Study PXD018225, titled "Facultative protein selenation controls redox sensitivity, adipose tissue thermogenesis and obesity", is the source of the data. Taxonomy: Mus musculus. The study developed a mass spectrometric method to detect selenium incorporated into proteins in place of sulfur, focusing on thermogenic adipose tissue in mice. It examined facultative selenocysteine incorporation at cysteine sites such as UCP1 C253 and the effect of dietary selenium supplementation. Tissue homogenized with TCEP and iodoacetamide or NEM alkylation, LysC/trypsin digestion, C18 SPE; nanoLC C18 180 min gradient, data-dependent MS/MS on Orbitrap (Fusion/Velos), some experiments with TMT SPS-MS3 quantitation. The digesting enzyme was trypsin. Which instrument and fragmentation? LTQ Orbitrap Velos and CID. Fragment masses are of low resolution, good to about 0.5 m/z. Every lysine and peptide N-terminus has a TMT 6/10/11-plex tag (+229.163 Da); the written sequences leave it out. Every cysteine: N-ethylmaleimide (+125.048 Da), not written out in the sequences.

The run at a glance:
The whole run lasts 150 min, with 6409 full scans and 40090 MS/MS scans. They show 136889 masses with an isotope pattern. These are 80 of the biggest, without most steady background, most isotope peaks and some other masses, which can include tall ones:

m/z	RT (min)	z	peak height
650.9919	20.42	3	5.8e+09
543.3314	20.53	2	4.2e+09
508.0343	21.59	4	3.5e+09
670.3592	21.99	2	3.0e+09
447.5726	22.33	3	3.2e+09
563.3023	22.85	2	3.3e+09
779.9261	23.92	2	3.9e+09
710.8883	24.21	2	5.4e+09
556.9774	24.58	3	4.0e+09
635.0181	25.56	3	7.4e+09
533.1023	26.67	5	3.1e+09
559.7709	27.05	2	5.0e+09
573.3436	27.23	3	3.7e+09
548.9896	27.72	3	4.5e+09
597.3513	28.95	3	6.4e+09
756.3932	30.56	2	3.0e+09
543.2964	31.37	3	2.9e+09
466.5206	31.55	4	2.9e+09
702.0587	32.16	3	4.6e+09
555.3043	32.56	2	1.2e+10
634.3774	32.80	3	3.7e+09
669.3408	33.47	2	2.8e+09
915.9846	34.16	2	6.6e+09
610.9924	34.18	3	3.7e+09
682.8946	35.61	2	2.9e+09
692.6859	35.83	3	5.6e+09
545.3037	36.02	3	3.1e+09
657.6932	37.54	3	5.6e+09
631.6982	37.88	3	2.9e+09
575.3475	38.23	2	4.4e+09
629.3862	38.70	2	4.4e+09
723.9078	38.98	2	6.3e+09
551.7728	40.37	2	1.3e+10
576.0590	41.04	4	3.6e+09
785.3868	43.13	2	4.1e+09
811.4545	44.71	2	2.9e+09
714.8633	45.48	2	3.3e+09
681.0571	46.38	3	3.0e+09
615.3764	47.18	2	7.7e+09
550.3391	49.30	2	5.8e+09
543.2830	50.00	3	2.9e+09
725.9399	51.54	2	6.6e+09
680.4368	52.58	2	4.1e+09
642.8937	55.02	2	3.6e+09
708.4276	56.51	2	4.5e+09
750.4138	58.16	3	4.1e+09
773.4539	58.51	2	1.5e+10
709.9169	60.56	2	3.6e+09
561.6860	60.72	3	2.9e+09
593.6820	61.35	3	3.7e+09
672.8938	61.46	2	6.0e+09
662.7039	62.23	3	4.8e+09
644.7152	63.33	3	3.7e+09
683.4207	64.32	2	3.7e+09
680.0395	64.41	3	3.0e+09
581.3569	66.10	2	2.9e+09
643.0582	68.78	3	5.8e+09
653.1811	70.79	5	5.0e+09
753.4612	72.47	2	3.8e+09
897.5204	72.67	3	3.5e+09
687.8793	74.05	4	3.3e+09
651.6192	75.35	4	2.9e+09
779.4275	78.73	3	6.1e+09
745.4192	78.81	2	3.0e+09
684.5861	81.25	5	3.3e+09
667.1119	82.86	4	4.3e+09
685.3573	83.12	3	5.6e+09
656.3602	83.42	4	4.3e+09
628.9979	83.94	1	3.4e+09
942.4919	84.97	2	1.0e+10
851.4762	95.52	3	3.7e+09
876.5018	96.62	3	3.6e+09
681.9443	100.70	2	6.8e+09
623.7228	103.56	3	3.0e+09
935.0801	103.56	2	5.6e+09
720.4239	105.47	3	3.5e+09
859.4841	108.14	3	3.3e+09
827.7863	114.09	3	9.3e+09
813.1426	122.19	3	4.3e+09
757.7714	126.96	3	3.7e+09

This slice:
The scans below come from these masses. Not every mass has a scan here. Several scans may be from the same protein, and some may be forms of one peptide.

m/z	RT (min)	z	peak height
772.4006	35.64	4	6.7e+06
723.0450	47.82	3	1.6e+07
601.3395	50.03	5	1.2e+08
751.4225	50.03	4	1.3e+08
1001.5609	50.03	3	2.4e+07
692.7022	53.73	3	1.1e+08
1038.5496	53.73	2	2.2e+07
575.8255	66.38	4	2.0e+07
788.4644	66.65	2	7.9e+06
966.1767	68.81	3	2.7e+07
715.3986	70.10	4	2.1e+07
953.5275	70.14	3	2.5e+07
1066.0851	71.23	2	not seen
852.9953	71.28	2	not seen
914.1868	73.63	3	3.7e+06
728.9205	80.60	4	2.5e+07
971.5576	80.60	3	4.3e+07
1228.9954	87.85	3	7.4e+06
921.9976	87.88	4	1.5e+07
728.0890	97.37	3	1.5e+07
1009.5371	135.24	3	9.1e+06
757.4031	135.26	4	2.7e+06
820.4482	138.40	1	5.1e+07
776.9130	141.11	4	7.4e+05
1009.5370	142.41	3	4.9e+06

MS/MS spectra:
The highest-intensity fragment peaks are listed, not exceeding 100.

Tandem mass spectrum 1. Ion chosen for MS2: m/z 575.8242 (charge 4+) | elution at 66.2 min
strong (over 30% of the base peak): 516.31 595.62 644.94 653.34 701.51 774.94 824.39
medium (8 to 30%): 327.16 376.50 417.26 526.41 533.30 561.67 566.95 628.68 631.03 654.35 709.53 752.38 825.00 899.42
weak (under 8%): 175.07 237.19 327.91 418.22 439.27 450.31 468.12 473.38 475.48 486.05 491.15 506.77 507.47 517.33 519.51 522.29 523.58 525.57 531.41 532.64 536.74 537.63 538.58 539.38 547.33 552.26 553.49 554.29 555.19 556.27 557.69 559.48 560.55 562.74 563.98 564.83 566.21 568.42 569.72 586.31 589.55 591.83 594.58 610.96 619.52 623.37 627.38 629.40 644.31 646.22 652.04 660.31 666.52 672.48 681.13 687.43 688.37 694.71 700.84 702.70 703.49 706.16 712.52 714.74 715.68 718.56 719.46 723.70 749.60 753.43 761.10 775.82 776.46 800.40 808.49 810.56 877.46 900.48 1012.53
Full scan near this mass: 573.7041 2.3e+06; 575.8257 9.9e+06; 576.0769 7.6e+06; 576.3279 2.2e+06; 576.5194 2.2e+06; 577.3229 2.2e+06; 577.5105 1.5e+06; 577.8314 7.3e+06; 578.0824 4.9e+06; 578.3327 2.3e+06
Leading candidate: DRNVYPSAGVLFVHVLER - very strong, 99%
From: Epsilon-sarcoglycan (Sgce, O70258)
Peak assignments: {"175.07": "y1", "327.16": "y5(2+)", "417.26": "y3", "418.22": "y3 M+1", "516.31": "y4", "517.33": "y4 M+1", "566.95": "b8(2+)", "595.62": "b9(2+) or b14(3+)", "628.68": "b15(3+)", "644.94": "b10(2+)", "653.34": "y5", "654.35": "y5 M+1", "701.51": "b11(2+)", "709.53": "b17(3+)", "752.38": "y6", "753.43": "y6 M+1", "774.94": "b12(2+)", "824.39": "b13(2+)", "877.46": "b5", "899.42": "y7", "1012.53": "y8"}

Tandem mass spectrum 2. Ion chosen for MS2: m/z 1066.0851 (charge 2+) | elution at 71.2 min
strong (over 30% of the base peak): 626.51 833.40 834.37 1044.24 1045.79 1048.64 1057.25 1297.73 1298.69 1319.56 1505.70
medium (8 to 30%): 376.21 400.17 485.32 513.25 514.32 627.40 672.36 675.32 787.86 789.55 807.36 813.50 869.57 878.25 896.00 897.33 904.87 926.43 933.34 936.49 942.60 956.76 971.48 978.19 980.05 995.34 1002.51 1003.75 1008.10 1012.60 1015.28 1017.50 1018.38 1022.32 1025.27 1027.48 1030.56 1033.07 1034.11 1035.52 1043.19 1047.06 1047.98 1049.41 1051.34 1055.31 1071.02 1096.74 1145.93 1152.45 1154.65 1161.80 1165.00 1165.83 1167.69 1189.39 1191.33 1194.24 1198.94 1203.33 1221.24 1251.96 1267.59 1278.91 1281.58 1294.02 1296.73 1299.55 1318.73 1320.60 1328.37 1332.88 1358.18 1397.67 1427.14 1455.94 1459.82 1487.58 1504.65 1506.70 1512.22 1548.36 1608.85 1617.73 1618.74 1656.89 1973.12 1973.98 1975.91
Leading candidate: GLLLWNQQDGTLSATQR at M+1 - moderate, 75%
From: ER membrane protein complex subunit 10 (Emc10, Q3TAS6), if the peptide is right
Peak assignments: {"400.17": "b2", "485.32": "a3", "513.25": "b3", "626.51": "b4", "627.40": "b4 M+1", "675.32": "y6", "833.40": "y8", "834.37": "y8 M+1", "926.43": "b6", "1297.73": "b9", "1318.73": "y12", "1455.94": "b11", "1504.65": "y13", "1617.73": "y14"}

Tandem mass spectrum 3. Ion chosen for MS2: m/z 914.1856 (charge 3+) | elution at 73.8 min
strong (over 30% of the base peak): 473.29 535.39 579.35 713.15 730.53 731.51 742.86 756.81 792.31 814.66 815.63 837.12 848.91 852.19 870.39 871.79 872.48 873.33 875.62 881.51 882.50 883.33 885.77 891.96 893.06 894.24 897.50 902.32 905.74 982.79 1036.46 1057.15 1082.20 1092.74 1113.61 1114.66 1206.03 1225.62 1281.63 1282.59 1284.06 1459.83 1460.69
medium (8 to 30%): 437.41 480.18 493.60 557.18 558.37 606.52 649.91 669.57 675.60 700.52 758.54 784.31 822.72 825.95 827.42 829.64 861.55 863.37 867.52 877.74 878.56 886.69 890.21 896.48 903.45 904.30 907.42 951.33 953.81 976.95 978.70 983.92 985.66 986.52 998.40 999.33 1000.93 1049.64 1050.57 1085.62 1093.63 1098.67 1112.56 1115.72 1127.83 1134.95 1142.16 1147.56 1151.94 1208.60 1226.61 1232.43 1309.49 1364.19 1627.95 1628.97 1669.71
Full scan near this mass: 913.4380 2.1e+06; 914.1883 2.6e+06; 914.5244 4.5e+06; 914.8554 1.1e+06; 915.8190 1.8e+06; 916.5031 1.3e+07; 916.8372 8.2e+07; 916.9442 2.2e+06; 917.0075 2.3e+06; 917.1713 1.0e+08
Leading candidate: YSVPPVLQPAPHQVITNLPEGVR - very strong, 99%
From: Nuclear receptor co-repressor 1 (Ncor1, E9Q9Y2)
Peak assignments: {"480.18": "b2", "579.35": "b3", "730.53": "y13(2+)", "758.54": "b12(2+)", "784.31": "y7", "814.66": "y15(2+)", "822.72": "b13(2+)", "871.79": "b14(2+)", "872.48": "b6", "873.33": "b6 M+1", "878.56": "y16(2+)", "985.66": "b7", "1036.46": "b17(2+)", "1085.62": "a8", "1092.74": "b18(2+)", "1113.61": "b8", "1206.03": "b20(2+)", "1225.62": "y11", "1226.61": "y11 M+1", "1281.63": "b10", "1284.06": "b22(2+)", "1459.83": "y13", "1460.69": "y13 M+1", "1627.95": "y15", "1628.97": "y15 M+1"}

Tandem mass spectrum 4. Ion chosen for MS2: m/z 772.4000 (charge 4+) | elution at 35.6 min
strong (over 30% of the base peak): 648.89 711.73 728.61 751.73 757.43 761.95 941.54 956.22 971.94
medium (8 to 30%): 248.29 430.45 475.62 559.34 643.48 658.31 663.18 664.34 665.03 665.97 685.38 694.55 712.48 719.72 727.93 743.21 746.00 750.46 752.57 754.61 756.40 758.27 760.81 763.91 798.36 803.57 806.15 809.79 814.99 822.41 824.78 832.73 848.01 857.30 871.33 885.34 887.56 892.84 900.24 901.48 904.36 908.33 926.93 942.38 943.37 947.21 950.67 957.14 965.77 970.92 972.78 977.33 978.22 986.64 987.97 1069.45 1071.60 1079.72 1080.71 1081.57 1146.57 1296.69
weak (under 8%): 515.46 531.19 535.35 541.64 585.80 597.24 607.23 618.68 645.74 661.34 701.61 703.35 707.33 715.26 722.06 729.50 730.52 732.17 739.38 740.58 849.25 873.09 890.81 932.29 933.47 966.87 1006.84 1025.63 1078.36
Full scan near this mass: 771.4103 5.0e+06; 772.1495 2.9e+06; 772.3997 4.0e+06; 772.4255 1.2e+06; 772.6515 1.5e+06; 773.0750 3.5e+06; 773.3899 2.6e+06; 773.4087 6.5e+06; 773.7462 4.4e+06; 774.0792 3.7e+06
Leading candidate: not identified

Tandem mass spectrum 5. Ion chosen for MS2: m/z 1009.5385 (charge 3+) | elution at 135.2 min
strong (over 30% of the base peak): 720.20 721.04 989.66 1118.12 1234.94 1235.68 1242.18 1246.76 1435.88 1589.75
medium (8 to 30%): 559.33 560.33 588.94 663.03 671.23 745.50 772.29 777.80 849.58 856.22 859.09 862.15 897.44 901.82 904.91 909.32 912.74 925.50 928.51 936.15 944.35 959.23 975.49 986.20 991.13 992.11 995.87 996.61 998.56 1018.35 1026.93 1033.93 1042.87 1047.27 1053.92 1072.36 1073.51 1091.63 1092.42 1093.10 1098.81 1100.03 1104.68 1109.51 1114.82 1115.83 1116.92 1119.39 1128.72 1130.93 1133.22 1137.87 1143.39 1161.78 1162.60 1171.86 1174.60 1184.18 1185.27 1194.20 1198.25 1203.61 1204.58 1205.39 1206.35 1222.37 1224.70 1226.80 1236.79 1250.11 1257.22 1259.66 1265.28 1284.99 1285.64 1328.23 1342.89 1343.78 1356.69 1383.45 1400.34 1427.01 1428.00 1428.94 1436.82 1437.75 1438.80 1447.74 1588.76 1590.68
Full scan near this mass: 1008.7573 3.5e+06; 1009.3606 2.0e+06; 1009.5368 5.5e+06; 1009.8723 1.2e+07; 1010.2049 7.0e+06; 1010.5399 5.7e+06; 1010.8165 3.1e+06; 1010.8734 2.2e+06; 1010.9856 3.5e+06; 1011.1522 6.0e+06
Leading candidate: ITDFIKFDTGNLCMVTGGANLGR - very strong, 98%
From: Small ribosomal subunit protein eS4 (Rps4x, P62702)
Peak assignments: {"559.33": "b3", "560.33": "b3 M+1", "588.94": "b6(2+)", "720.20": "b8(2+)", "745.50": "y8", "856.22": "b11(2+)", "912.74": "b12(2+)", "975.49": "y10", "1092.42": "b14(2+)", "1104.68": "y18(2+)", "1203.61": "y11", "1204.58": "y11 M+1", "1234.94": "y20(2+)", "1284.99": "b19(2+)", "1342.89": "y22(2+)", "1427.01": "b22(2+)", "1588.76": "y15"}

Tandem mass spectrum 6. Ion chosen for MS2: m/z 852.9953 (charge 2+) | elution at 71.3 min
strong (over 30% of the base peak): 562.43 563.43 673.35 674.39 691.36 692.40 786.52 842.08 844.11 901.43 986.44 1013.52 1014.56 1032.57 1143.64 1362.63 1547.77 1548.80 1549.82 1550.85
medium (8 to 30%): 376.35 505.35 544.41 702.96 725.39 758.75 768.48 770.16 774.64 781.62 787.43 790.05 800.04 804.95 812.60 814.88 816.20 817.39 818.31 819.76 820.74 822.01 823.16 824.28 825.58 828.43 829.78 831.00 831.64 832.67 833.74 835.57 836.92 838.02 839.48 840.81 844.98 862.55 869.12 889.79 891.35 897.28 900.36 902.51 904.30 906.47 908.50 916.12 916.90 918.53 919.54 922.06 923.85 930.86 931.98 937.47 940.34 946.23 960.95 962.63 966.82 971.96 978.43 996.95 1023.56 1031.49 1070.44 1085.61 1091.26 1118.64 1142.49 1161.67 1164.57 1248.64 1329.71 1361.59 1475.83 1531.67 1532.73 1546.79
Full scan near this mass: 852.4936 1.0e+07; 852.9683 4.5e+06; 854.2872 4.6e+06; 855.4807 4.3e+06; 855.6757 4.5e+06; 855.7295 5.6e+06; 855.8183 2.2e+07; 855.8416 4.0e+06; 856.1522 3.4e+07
Leading candidate: IMQWIIEGEK - strong, 85%; or LNSELNIEWK at M+1 - very weak, 10%
More than one peptide fits the precursor and some of the fragments.
From: Axin-1 (Axin1, O35625)
Peak assignments, assuming the first: {"376.35": "y1", "505.35": "y2", "562.43": "y3", "563.43": "y3 M+1", "691.36": "y4", "844.11": "parent-H2O(2+)", "901.43": "b5", "902.51": "b5 M+1", "1014.56": "b6", "1085.61": "y7-H2O", "1143.64": "b7", "1329.71": "b9", "1362.63": "y9"}

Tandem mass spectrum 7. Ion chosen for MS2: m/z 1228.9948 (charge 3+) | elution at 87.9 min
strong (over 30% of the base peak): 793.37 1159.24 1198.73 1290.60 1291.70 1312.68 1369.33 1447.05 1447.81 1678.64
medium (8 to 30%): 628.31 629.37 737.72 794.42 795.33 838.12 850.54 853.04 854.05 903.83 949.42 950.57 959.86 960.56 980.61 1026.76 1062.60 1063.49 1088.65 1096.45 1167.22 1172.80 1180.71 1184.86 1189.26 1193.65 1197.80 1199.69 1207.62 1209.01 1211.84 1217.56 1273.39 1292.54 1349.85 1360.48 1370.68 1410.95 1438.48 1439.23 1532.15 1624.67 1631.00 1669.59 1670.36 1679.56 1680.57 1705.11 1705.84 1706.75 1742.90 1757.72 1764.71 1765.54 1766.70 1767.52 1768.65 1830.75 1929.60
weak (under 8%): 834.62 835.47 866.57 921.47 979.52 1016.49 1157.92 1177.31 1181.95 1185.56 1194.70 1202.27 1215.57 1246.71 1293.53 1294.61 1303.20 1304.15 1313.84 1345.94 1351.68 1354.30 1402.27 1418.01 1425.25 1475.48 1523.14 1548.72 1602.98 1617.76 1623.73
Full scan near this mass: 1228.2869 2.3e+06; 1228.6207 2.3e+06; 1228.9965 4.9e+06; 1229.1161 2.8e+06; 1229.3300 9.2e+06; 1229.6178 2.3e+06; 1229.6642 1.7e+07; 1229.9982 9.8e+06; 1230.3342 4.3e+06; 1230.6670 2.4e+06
Leading candidate: TPYSDGVLYGSPTAENVGKPTIIEITAYNR - strong, 90%
From: Epsilon-sarcoglycan (Sgce, O70258)
Peak assignments: {"793.37": "b5", "794.42": "b5 M+1", "850.54": "b6", "853.04": "y13(2+)", "866.57": "y7", "921.47": "a7", "949.42": "b7", "950.57": "b7 M+1", "959.86": "y15(2+)", "979.52": "y8", "1062.60": "b8", "1189.26": "b19-H2O(2+)", "1193.65": "y10", "1194.70": "y10 M+1", "1202.27": "y20(2+)", "1207.62": "b9-H2O", "1246.71": "b20(2+)", "1290.60": "y11", "1291.70": "y11 M+1", "1303.20": "y22-H2O(2+)", "1312.68": "y22(2+)", "1351.68": "b11-H2O", "1447.05": "y25(2+)", "1705.11": "y13"}

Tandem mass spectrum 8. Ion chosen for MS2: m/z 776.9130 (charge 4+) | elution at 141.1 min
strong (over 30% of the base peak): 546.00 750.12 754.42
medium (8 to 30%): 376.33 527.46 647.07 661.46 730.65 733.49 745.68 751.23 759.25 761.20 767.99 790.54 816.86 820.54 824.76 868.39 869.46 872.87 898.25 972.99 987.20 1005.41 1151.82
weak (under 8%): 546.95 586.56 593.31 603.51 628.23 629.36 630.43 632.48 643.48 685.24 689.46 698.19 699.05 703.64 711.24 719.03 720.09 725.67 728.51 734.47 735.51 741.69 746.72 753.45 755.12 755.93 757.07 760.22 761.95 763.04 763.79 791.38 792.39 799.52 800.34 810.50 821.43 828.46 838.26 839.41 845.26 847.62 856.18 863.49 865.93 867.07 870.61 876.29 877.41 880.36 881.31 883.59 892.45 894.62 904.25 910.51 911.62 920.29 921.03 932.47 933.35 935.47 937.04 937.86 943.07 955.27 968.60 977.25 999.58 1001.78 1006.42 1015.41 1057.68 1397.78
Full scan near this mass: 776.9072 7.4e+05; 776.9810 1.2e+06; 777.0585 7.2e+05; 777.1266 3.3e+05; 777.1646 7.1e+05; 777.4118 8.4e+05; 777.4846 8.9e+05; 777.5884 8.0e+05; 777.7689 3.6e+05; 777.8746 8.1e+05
Leading candidate: none found

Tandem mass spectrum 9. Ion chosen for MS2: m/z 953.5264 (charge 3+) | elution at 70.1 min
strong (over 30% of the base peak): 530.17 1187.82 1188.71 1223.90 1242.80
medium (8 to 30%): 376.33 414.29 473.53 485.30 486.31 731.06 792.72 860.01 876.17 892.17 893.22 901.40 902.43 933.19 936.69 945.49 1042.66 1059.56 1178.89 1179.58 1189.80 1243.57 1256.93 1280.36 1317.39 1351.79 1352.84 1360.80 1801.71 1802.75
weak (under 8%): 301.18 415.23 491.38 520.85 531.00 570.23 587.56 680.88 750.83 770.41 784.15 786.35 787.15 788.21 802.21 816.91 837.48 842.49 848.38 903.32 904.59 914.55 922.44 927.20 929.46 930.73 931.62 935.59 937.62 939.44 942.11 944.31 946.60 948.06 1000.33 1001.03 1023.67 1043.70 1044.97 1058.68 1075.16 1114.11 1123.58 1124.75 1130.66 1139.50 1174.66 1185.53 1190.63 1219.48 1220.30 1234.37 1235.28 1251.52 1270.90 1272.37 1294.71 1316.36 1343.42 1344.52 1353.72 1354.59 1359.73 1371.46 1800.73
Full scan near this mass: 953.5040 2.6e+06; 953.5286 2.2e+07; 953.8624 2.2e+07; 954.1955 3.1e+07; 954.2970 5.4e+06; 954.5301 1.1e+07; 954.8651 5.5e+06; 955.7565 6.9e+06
Leading candidate: AIAPPYSLCQTGEDLPKDK - very strong, 99%
From: OTU domain-containing protein 4 (Otud4, B2RRE7)
Peak assignments: {"301.18": "b1", "376.33": "y1", "414.29": "b2", "473.53": "y4(2+)", "485.30": "b3", "486.31": "b3 M+1", "491.38": "y2", "530.17": "y5(2+) or y10(3+)", "731.06": "y9(2+)", "842.49": "b6", "892.17": "b14-H2O(2+)", "901.40": "b14(2+) or a7", "929.46": "b7", "945.49": "y4", "946.60": "y4 M+1", "1042.66": "b8", "1058.68": "y5", "1178.89": "y16-H2O(2+)", "1187.82": "y16(2+)", "1359.73": "y8", "1800.73": "b14"}

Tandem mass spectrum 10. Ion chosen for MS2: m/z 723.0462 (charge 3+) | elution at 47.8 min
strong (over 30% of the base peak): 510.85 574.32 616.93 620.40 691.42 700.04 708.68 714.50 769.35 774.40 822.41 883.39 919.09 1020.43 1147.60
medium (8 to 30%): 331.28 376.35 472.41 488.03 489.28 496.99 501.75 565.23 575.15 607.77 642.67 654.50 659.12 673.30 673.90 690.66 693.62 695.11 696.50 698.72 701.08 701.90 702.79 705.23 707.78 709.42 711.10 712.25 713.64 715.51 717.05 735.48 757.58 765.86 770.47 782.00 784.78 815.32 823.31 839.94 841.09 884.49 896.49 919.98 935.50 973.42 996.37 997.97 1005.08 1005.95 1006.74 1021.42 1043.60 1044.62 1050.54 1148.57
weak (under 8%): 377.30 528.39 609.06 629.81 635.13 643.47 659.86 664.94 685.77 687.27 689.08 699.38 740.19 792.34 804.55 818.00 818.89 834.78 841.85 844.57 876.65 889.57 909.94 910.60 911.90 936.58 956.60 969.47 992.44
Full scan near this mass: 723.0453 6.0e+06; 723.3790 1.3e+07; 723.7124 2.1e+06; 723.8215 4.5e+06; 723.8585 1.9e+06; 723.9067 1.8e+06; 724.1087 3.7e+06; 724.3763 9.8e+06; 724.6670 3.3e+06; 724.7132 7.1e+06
Leading candidate: TPPEDNHPDLSDMLK - very strong, 99%
From: N-acetyllactosaminide beta-1,3-N-acetylglucosaminyltransferase 2 (B3GNT2, Q9Z222)
Peak assignments: {"331.28": "b1", "489.28": "y2", "501.75": "b7-H2O(2+)", "510.85": "b7(2+)", "574.32": "y8(2+)", "616.93": "b9(2+)", "620.40": "y3", "673.30": "b10(2+)", "700.04": "y10(2+)", "735.48": "y4", "757.58": "y11(2+)", "769.35": "b5", "770.47": "b5 M+1", "774.40": "b12(2+)", "822.41": "y5", "823.31": "y5 M+1", "839.94": "b13(2+)", "883.39": "b6", "884.49": "b6 M+1", "896.49": "b14(2+)", "909.94": "y14-H2O(2+)", "919.09": "y14(2+)", "935.50": "y6", "936.58": "y6 M+1", "1020.43": "b7", "1021.42": "b7 M+1", "1050.54": "y7", "1147.60": "y8", "1148.57": "y8 M+1"}

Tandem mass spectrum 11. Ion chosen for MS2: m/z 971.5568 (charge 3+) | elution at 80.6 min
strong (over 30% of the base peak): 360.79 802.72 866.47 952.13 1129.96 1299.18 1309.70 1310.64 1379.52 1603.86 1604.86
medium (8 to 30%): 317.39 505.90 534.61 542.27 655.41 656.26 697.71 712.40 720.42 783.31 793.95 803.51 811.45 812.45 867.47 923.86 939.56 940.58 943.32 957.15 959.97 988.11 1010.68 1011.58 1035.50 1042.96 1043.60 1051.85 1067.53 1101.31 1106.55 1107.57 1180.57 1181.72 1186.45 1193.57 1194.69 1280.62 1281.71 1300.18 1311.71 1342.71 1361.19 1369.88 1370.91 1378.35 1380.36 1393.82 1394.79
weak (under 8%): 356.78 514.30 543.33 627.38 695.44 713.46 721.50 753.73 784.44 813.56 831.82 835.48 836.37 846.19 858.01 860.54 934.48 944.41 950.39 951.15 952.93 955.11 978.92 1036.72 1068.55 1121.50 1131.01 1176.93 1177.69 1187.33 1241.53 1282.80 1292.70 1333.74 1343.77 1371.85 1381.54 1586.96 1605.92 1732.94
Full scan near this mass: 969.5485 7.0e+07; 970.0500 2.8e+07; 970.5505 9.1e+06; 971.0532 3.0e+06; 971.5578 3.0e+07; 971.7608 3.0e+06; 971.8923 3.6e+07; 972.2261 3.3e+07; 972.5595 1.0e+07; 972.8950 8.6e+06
Leading candidate: SPQLGVQAGLEPILSSATVDSTKR - very strong, 99%
From: Ankyrin repeat and LEM domain-containing protein 2 (Ankle2, Q6P1H6)
Peak assignments: {"317.39": "y3(2+)", "360.79": "y4(2+)", "505.90": "b8(2+)", "542.27": "b3", "543.33": "b3 M+1", "627.38": "a4", "655.41": "b4", "712.40": "b5", "713.46": "b5 M+1", "720.42": "y4", "721.50": "y4 M+1", "802.72": "y13(2+)", "811.45": "b6", "812.45": "b6 M+1", "835.48": "y5", "858.01": "y14-H2O(2+)", "923.86": "y15(2+)", "934.48": "y6", "939.56": "b7", "952.13": "y16(2+)", "1010.68": "b8", "1035.50": "y7", "1051.85": "y18(2+)", "1067.53": "b9", "1068.55": "b9 M+1", "1101.31": "y19(2+)", "1106.55": "y8", "1107.57": "y8 M+1", "1129.96": "y20(2+)", "1180.57": "b10", "1181.72": "b10 M+1", "1186.45": "y21(2+)", "1193.57": "y9", "1194.69": "y9 M+1", "1280.62": "y10", "1292.70": "b11-NH3", "1299.18": "y23(2+)", "1309.70": "b11", "1310.64": "b11 M+1", "1361.19": "b23-NH3(2+) or b23-H2O(2+)", "1369.88": "b23(2+)", "1393.82": "y11", "1394.79": "y11 M+1", "1586.96": "y13-NH3", "1603.86": "y13", "1604.86": "y13 M+1", "1732.94": "y14"}

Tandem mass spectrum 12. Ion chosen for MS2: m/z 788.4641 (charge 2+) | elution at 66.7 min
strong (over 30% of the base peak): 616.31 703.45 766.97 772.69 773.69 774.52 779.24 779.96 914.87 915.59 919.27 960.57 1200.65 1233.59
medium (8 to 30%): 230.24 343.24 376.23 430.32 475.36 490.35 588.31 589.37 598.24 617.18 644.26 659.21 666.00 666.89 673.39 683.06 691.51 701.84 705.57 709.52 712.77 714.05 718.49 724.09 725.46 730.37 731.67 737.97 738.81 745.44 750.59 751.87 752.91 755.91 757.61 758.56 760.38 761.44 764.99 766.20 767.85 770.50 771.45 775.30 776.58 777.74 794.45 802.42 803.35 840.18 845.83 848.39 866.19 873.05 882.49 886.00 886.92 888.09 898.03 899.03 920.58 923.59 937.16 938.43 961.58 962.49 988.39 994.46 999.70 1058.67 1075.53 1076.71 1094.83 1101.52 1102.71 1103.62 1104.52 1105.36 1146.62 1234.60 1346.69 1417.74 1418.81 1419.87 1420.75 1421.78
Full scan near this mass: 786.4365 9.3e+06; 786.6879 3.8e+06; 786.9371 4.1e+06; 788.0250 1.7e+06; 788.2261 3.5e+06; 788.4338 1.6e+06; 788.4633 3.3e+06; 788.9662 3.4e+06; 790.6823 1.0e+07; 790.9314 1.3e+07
Leading candidate: LSADGEWLVK - very strong, 99%
From: DNA polymerase subunit gamma-1 (Polg, P54099)
Peak assignments: {"343.24": "b1", "376.23": "y1", "430.32": "b2", "475.36": "y2", "588.31": "y3 or a4", "598.24": "b4-H2O", "616.31": "b4", "617.18": "b4 M+1", "673.39": "b5", "779.24": "parent-H2O(2+)", "802.42": "b6", "803.35": "b6 M+1", "960.57": "y6", "961.58": "y6 M+1", "988.39": "b7", "1075.53": "y7", "1101.52": "b8", "1102.71": "b8 M+1", "1146.62": "y8", "1200.65": "b9", "1233.59": "y9", "1234.60": "y9 M+1"}

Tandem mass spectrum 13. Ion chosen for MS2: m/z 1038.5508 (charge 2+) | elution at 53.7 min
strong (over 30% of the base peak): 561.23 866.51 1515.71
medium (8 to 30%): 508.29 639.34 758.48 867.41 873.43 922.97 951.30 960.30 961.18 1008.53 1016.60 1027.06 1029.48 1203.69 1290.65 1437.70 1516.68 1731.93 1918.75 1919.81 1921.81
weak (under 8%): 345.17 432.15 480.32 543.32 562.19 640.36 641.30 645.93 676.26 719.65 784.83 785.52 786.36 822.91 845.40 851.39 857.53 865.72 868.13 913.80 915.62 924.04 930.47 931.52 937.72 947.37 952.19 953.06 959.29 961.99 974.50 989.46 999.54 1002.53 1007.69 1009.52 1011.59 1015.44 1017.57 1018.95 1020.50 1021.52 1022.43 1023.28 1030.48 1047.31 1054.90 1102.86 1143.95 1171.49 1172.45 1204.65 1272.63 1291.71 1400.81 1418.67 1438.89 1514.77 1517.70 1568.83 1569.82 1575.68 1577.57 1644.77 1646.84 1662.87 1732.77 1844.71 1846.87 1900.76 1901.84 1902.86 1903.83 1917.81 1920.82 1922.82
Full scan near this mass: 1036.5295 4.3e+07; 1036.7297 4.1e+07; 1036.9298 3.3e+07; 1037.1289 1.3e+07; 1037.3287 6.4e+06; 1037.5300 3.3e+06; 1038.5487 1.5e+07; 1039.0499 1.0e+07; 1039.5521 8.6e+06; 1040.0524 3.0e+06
Leading candidate: DYMFSGLKDETVGR - very strong, 99%
From: Protein XRP2 (Rp2, Q9EPK2)
Peak assignments: {"345.17": "b1", "432.15": "y4", "480.32": "a2", "508.29": "b2", "543.32": "y5-H2O", "561.23": "y5", "562.19": "y5 M+1", "639.34": "b3", "640.36": "b3 M+1", "645.93": "y10(2+)", "676.26": "y6", "758.48": "a4 or b9(2+)", "786.36": "b4", "845.40": "a5", "866.51": "y13(2+)", "873.43": "b5", "922.97": "b12(2+)", "930.47": "b6", "931.52": "b6 M+1", "1016.60": "y7-NH3", "1017.57": "y7-NH3 M+1", "1029.48": "parent-H2O(2+)", "1203.69": "y9", "1204.65": "y9 M+1", "1272.63": "y10-H2O", "1290.65": "y10", "1291.71": "y10 M+1", "1400.81": "b8", "1437.70": "y11", "1438.89": "y11 M+1", "1515.71": "b9", "1516.68": "b9 M+1", "1568.83": "y12", "1569.82": "y12 M+1", "1644.77": "b10", "1731.93": "y13", "1732.77": "y13 M+1", "1901.84": "b13", "1902.86": "b13 M+1"}

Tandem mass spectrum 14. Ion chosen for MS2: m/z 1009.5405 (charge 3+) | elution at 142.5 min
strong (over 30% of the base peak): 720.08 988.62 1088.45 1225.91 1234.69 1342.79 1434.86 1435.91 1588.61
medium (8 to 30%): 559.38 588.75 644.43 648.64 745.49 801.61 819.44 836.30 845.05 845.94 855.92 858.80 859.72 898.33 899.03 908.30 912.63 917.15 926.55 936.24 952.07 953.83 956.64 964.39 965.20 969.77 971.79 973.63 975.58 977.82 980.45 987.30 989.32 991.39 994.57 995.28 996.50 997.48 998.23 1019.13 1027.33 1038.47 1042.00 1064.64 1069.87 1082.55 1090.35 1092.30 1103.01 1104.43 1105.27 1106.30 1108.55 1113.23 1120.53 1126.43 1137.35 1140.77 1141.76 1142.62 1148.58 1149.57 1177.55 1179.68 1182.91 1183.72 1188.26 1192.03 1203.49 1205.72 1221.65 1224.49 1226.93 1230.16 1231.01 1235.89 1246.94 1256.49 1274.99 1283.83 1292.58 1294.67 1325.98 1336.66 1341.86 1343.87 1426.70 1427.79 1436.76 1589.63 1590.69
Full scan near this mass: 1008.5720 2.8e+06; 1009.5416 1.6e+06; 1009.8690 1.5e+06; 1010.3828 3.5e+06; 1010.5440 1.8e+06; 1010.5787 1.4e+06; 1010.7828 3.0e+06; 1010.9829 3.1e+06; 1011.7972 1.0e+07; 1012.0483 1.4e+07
Same precursor as scan 5, but 7 min later. The peaks in common include scan 5's b22(2+), y8, y10, y11, y15, y18(2+), y20(2+) and y22(2+).
Leading candidate: ITDFIKFDTGNLCMVTGGANLGR - very strong, 99%
From: Small ribosomal subunit protein eS4 (Rps4x, P62702)
Peak assignments: {"559.38": "b3", "644.43": "y7", "720.08": "b8(2+)", "745.49": "y8", "819.44": "b5", "912.63": "b12(2+)", "975.58": "y10", "1092.30": "b14(2+)", "1104.43": "y18(2+)", "1141.76": "b15(2+)", "1192.03": "b16(2+)", "1203.49": "y11", "1234.69": "y20(2+)", "1341.86": "b20(2+)", "1342.79": "y22(2+)", "1426.70": "b22(2+)", "1588.61": "y15", "1589.63": "y15 M+1"}

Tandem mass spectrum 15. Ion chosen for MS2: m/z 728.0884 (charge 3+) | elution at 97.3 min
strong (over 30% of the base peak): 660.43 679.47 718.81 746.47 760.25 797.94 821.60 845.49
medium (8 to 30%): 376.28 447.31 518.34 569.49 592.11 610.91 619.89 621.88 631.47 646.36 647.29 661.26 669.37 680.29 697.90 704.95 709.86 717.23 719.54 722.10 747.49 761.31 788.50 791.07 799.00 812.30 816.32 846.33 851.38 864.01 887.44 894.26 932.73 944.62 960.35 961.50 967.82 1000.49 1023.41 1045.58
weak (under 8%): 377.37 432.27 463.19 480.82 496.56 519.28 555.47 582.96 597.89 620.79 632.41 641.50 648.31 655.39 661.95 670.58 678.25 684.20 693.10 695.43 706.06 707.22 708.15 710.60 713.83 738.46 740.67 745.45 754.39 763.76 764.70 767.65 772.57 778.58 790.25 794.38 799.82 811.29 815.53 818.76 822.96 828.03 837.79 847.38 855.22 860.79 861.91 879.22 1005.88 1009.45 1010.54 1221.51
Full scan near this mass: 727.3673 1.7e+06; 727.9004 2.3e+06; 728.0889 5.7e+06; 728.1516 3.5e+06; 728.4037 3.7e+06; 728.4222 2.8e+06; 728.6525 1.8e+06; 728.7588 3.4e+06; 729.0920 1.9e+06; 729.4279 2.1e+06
Leading candidate: DAVWWLHTVVPSVSK - very strong, 99%
From: Integrator complex subunit 1 (Ints1, Q6P4S8)
Peak assignments: {"376.28": "y1", "377.37": "y1 M+1", "463.19": "y2", "569.49": "b7(2+)", "592.11": "y9(2+)", "610.91": "b8-H2O(2+)", "619.89": "b8(2+)", "631.47": "y4-H2O", "660.43": "b9-H2O(2+)", "669.37": "b9(2+)", "709.86": "b10-H2O(2+)", "718.81": "b10(2+)", "722.10": "parent-H2O(3+)", "746.47": "y5", "747.49": "y5 M+1", "845.49": "y6", "846.33": "y6 M+1", "887.44": "b5", "944.62": "y7", "1000.49": "b6", "1045.58": "y8"}

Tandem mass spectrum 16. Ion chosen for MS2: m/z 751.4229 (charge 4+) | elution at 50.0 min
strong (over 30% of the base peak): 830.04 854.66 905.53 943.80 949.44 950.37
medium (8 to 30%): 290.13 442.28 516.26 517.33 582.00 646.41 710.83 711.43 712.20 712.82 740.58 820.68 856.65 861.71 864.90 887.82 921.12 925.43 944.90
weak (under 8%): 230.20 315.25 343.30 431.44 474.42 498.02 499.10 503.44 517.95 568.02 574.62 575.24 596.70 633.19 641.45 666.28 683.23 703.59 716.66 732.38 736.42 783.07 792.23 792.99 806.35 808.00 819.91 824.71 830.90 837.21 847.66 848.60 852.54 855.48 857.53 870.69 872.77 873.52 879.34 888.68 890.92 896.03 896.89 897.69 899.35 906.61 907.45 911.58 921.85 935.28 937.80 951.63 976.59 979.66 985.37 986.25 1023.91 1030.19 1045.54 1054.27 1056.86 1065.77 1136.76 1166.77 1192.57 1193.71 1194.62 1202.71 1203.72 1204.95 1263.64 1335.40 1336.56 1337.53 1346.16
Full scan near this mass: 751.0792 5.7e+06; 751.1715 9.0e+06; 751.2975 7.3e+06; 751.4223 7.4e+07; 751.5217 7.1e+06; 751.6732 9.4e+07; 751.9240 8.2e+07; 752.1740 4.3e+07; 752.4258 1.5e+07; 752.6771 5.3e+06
Leading candidate: LVPKHEEEAFTAFTAKPEDR - very strong, 99%
From: Small ribosomal subunit protein mS34 (Mrps34, Q9JIK9)
Peak assignments: {"290.13": "y2", "315.25": "a1", "343.30": "b1", "442.28": "b2", "516.26": "y4", "582.00": "b6(2+)", "646.41": "b7(2+)", "710.83": "b8(2+) or b15(3+)", "830.04": "b16(3+)", "854.66": "y18(3+)", "856.65": "y13(2+)", "861.71": "b11-H2O(2+)", "873.52": "y5", "887.82": "y19(3+)", "905.53": "b18(3+)", "921.12": "y14(2+)", "943.80": "b19(3+)", "1045.54": "y7", "1192.57": "y8", "1193.71": "y8 M+1", "1263.64": "y9"}

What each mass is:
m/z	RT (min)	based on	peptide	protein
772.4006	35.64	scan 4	unknown	-
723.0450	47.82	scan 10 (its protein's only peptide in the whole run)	TPPEDNHPDLSDMLK	B3GNT2 (rests on one peptide)
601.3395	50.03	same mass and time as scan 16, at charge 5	LVPKHEEEAFTAFTAKPEDR	Mrps34
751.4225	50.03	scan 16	LVPKHEEEAFTAFTAKPEDR	Mrps34
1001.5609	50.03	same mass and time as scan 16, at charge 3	LVPKHEEEAFTAFTAKPEDR	Mrps34
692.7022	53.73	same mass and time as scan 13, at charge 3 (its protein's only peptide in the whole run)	DYMFSGLKDETVGR	Rp2 (rests on one peptide)
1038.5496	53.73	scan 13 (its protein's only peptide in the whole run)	DYMFSGLKDETVGR	Rp2 (rests on one peptide)
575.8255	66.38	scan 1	DRNVYPSAGVLFVHVLER	Sgce
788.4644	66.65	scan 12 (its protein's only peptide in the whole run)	LSADGEWLVK	Polg (rests on one peptide)
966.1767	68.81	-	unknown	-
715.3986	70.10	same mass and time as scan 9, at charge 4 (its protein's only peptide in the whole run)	AIAPPYSLCQTGEDLPKDK	Otud4 (rests on one peptide)
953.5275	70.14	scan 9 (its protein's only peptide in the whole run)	AIAPPYSLCQTGEDLPKDK	Otud4 (rests on one peptide)
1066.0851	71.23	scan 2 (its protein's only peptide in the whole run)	GLLLWNQQDGTLSATQR at M+1 (uncertain)	Emc10, if the peptide is right (rests on one peptide)
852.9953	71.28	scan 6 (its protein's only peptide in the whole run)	IMQWIIEGEK	Axin1 (rests on one peptide)
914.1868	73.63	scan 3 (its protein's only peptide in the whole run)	YSVPPVLQPAPHQVITNLPEGVR	Ncor1 (rests on one peptide)
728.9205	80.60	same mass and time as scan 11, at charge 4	SPQLGVQAGLEPILSSATVDSTKR	Ankle2
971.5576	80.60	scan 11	SPQLGVQAGLEPILSSATVDSTKR	Ankle2
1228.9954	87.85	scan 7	TPYSDGVLYGSPTAENVGKPTIIEITAYNR	Sgce
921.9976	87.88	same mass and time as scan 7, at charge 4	TPYSDGVLYGSPTAENVGKPTIIEITAYNR	Sgce
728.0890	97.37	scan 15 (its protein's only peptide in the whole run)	DAVWWLHTVVPSVSK	Ints1 (rests on one peptide)
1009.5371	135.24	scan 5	ITDFIKFDTGNLCMVTGGANLGR	Rps4x
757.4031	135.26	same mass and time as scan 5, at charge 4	ITDFIKFDTGNLCMVTGGANLGR	Rps4x
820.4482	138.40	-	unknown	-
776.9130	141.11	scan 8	unknown	-
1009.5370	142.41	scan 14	ITDFIKFDTGNLCMVTGGANLGR	Rps4x

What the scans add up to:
- Scans 1 and 7: 2 peptides of Epsilon-sarcoglycan (Sgce, O70258). These scans cover residues 47-64 and 107-136 of its 437 residues.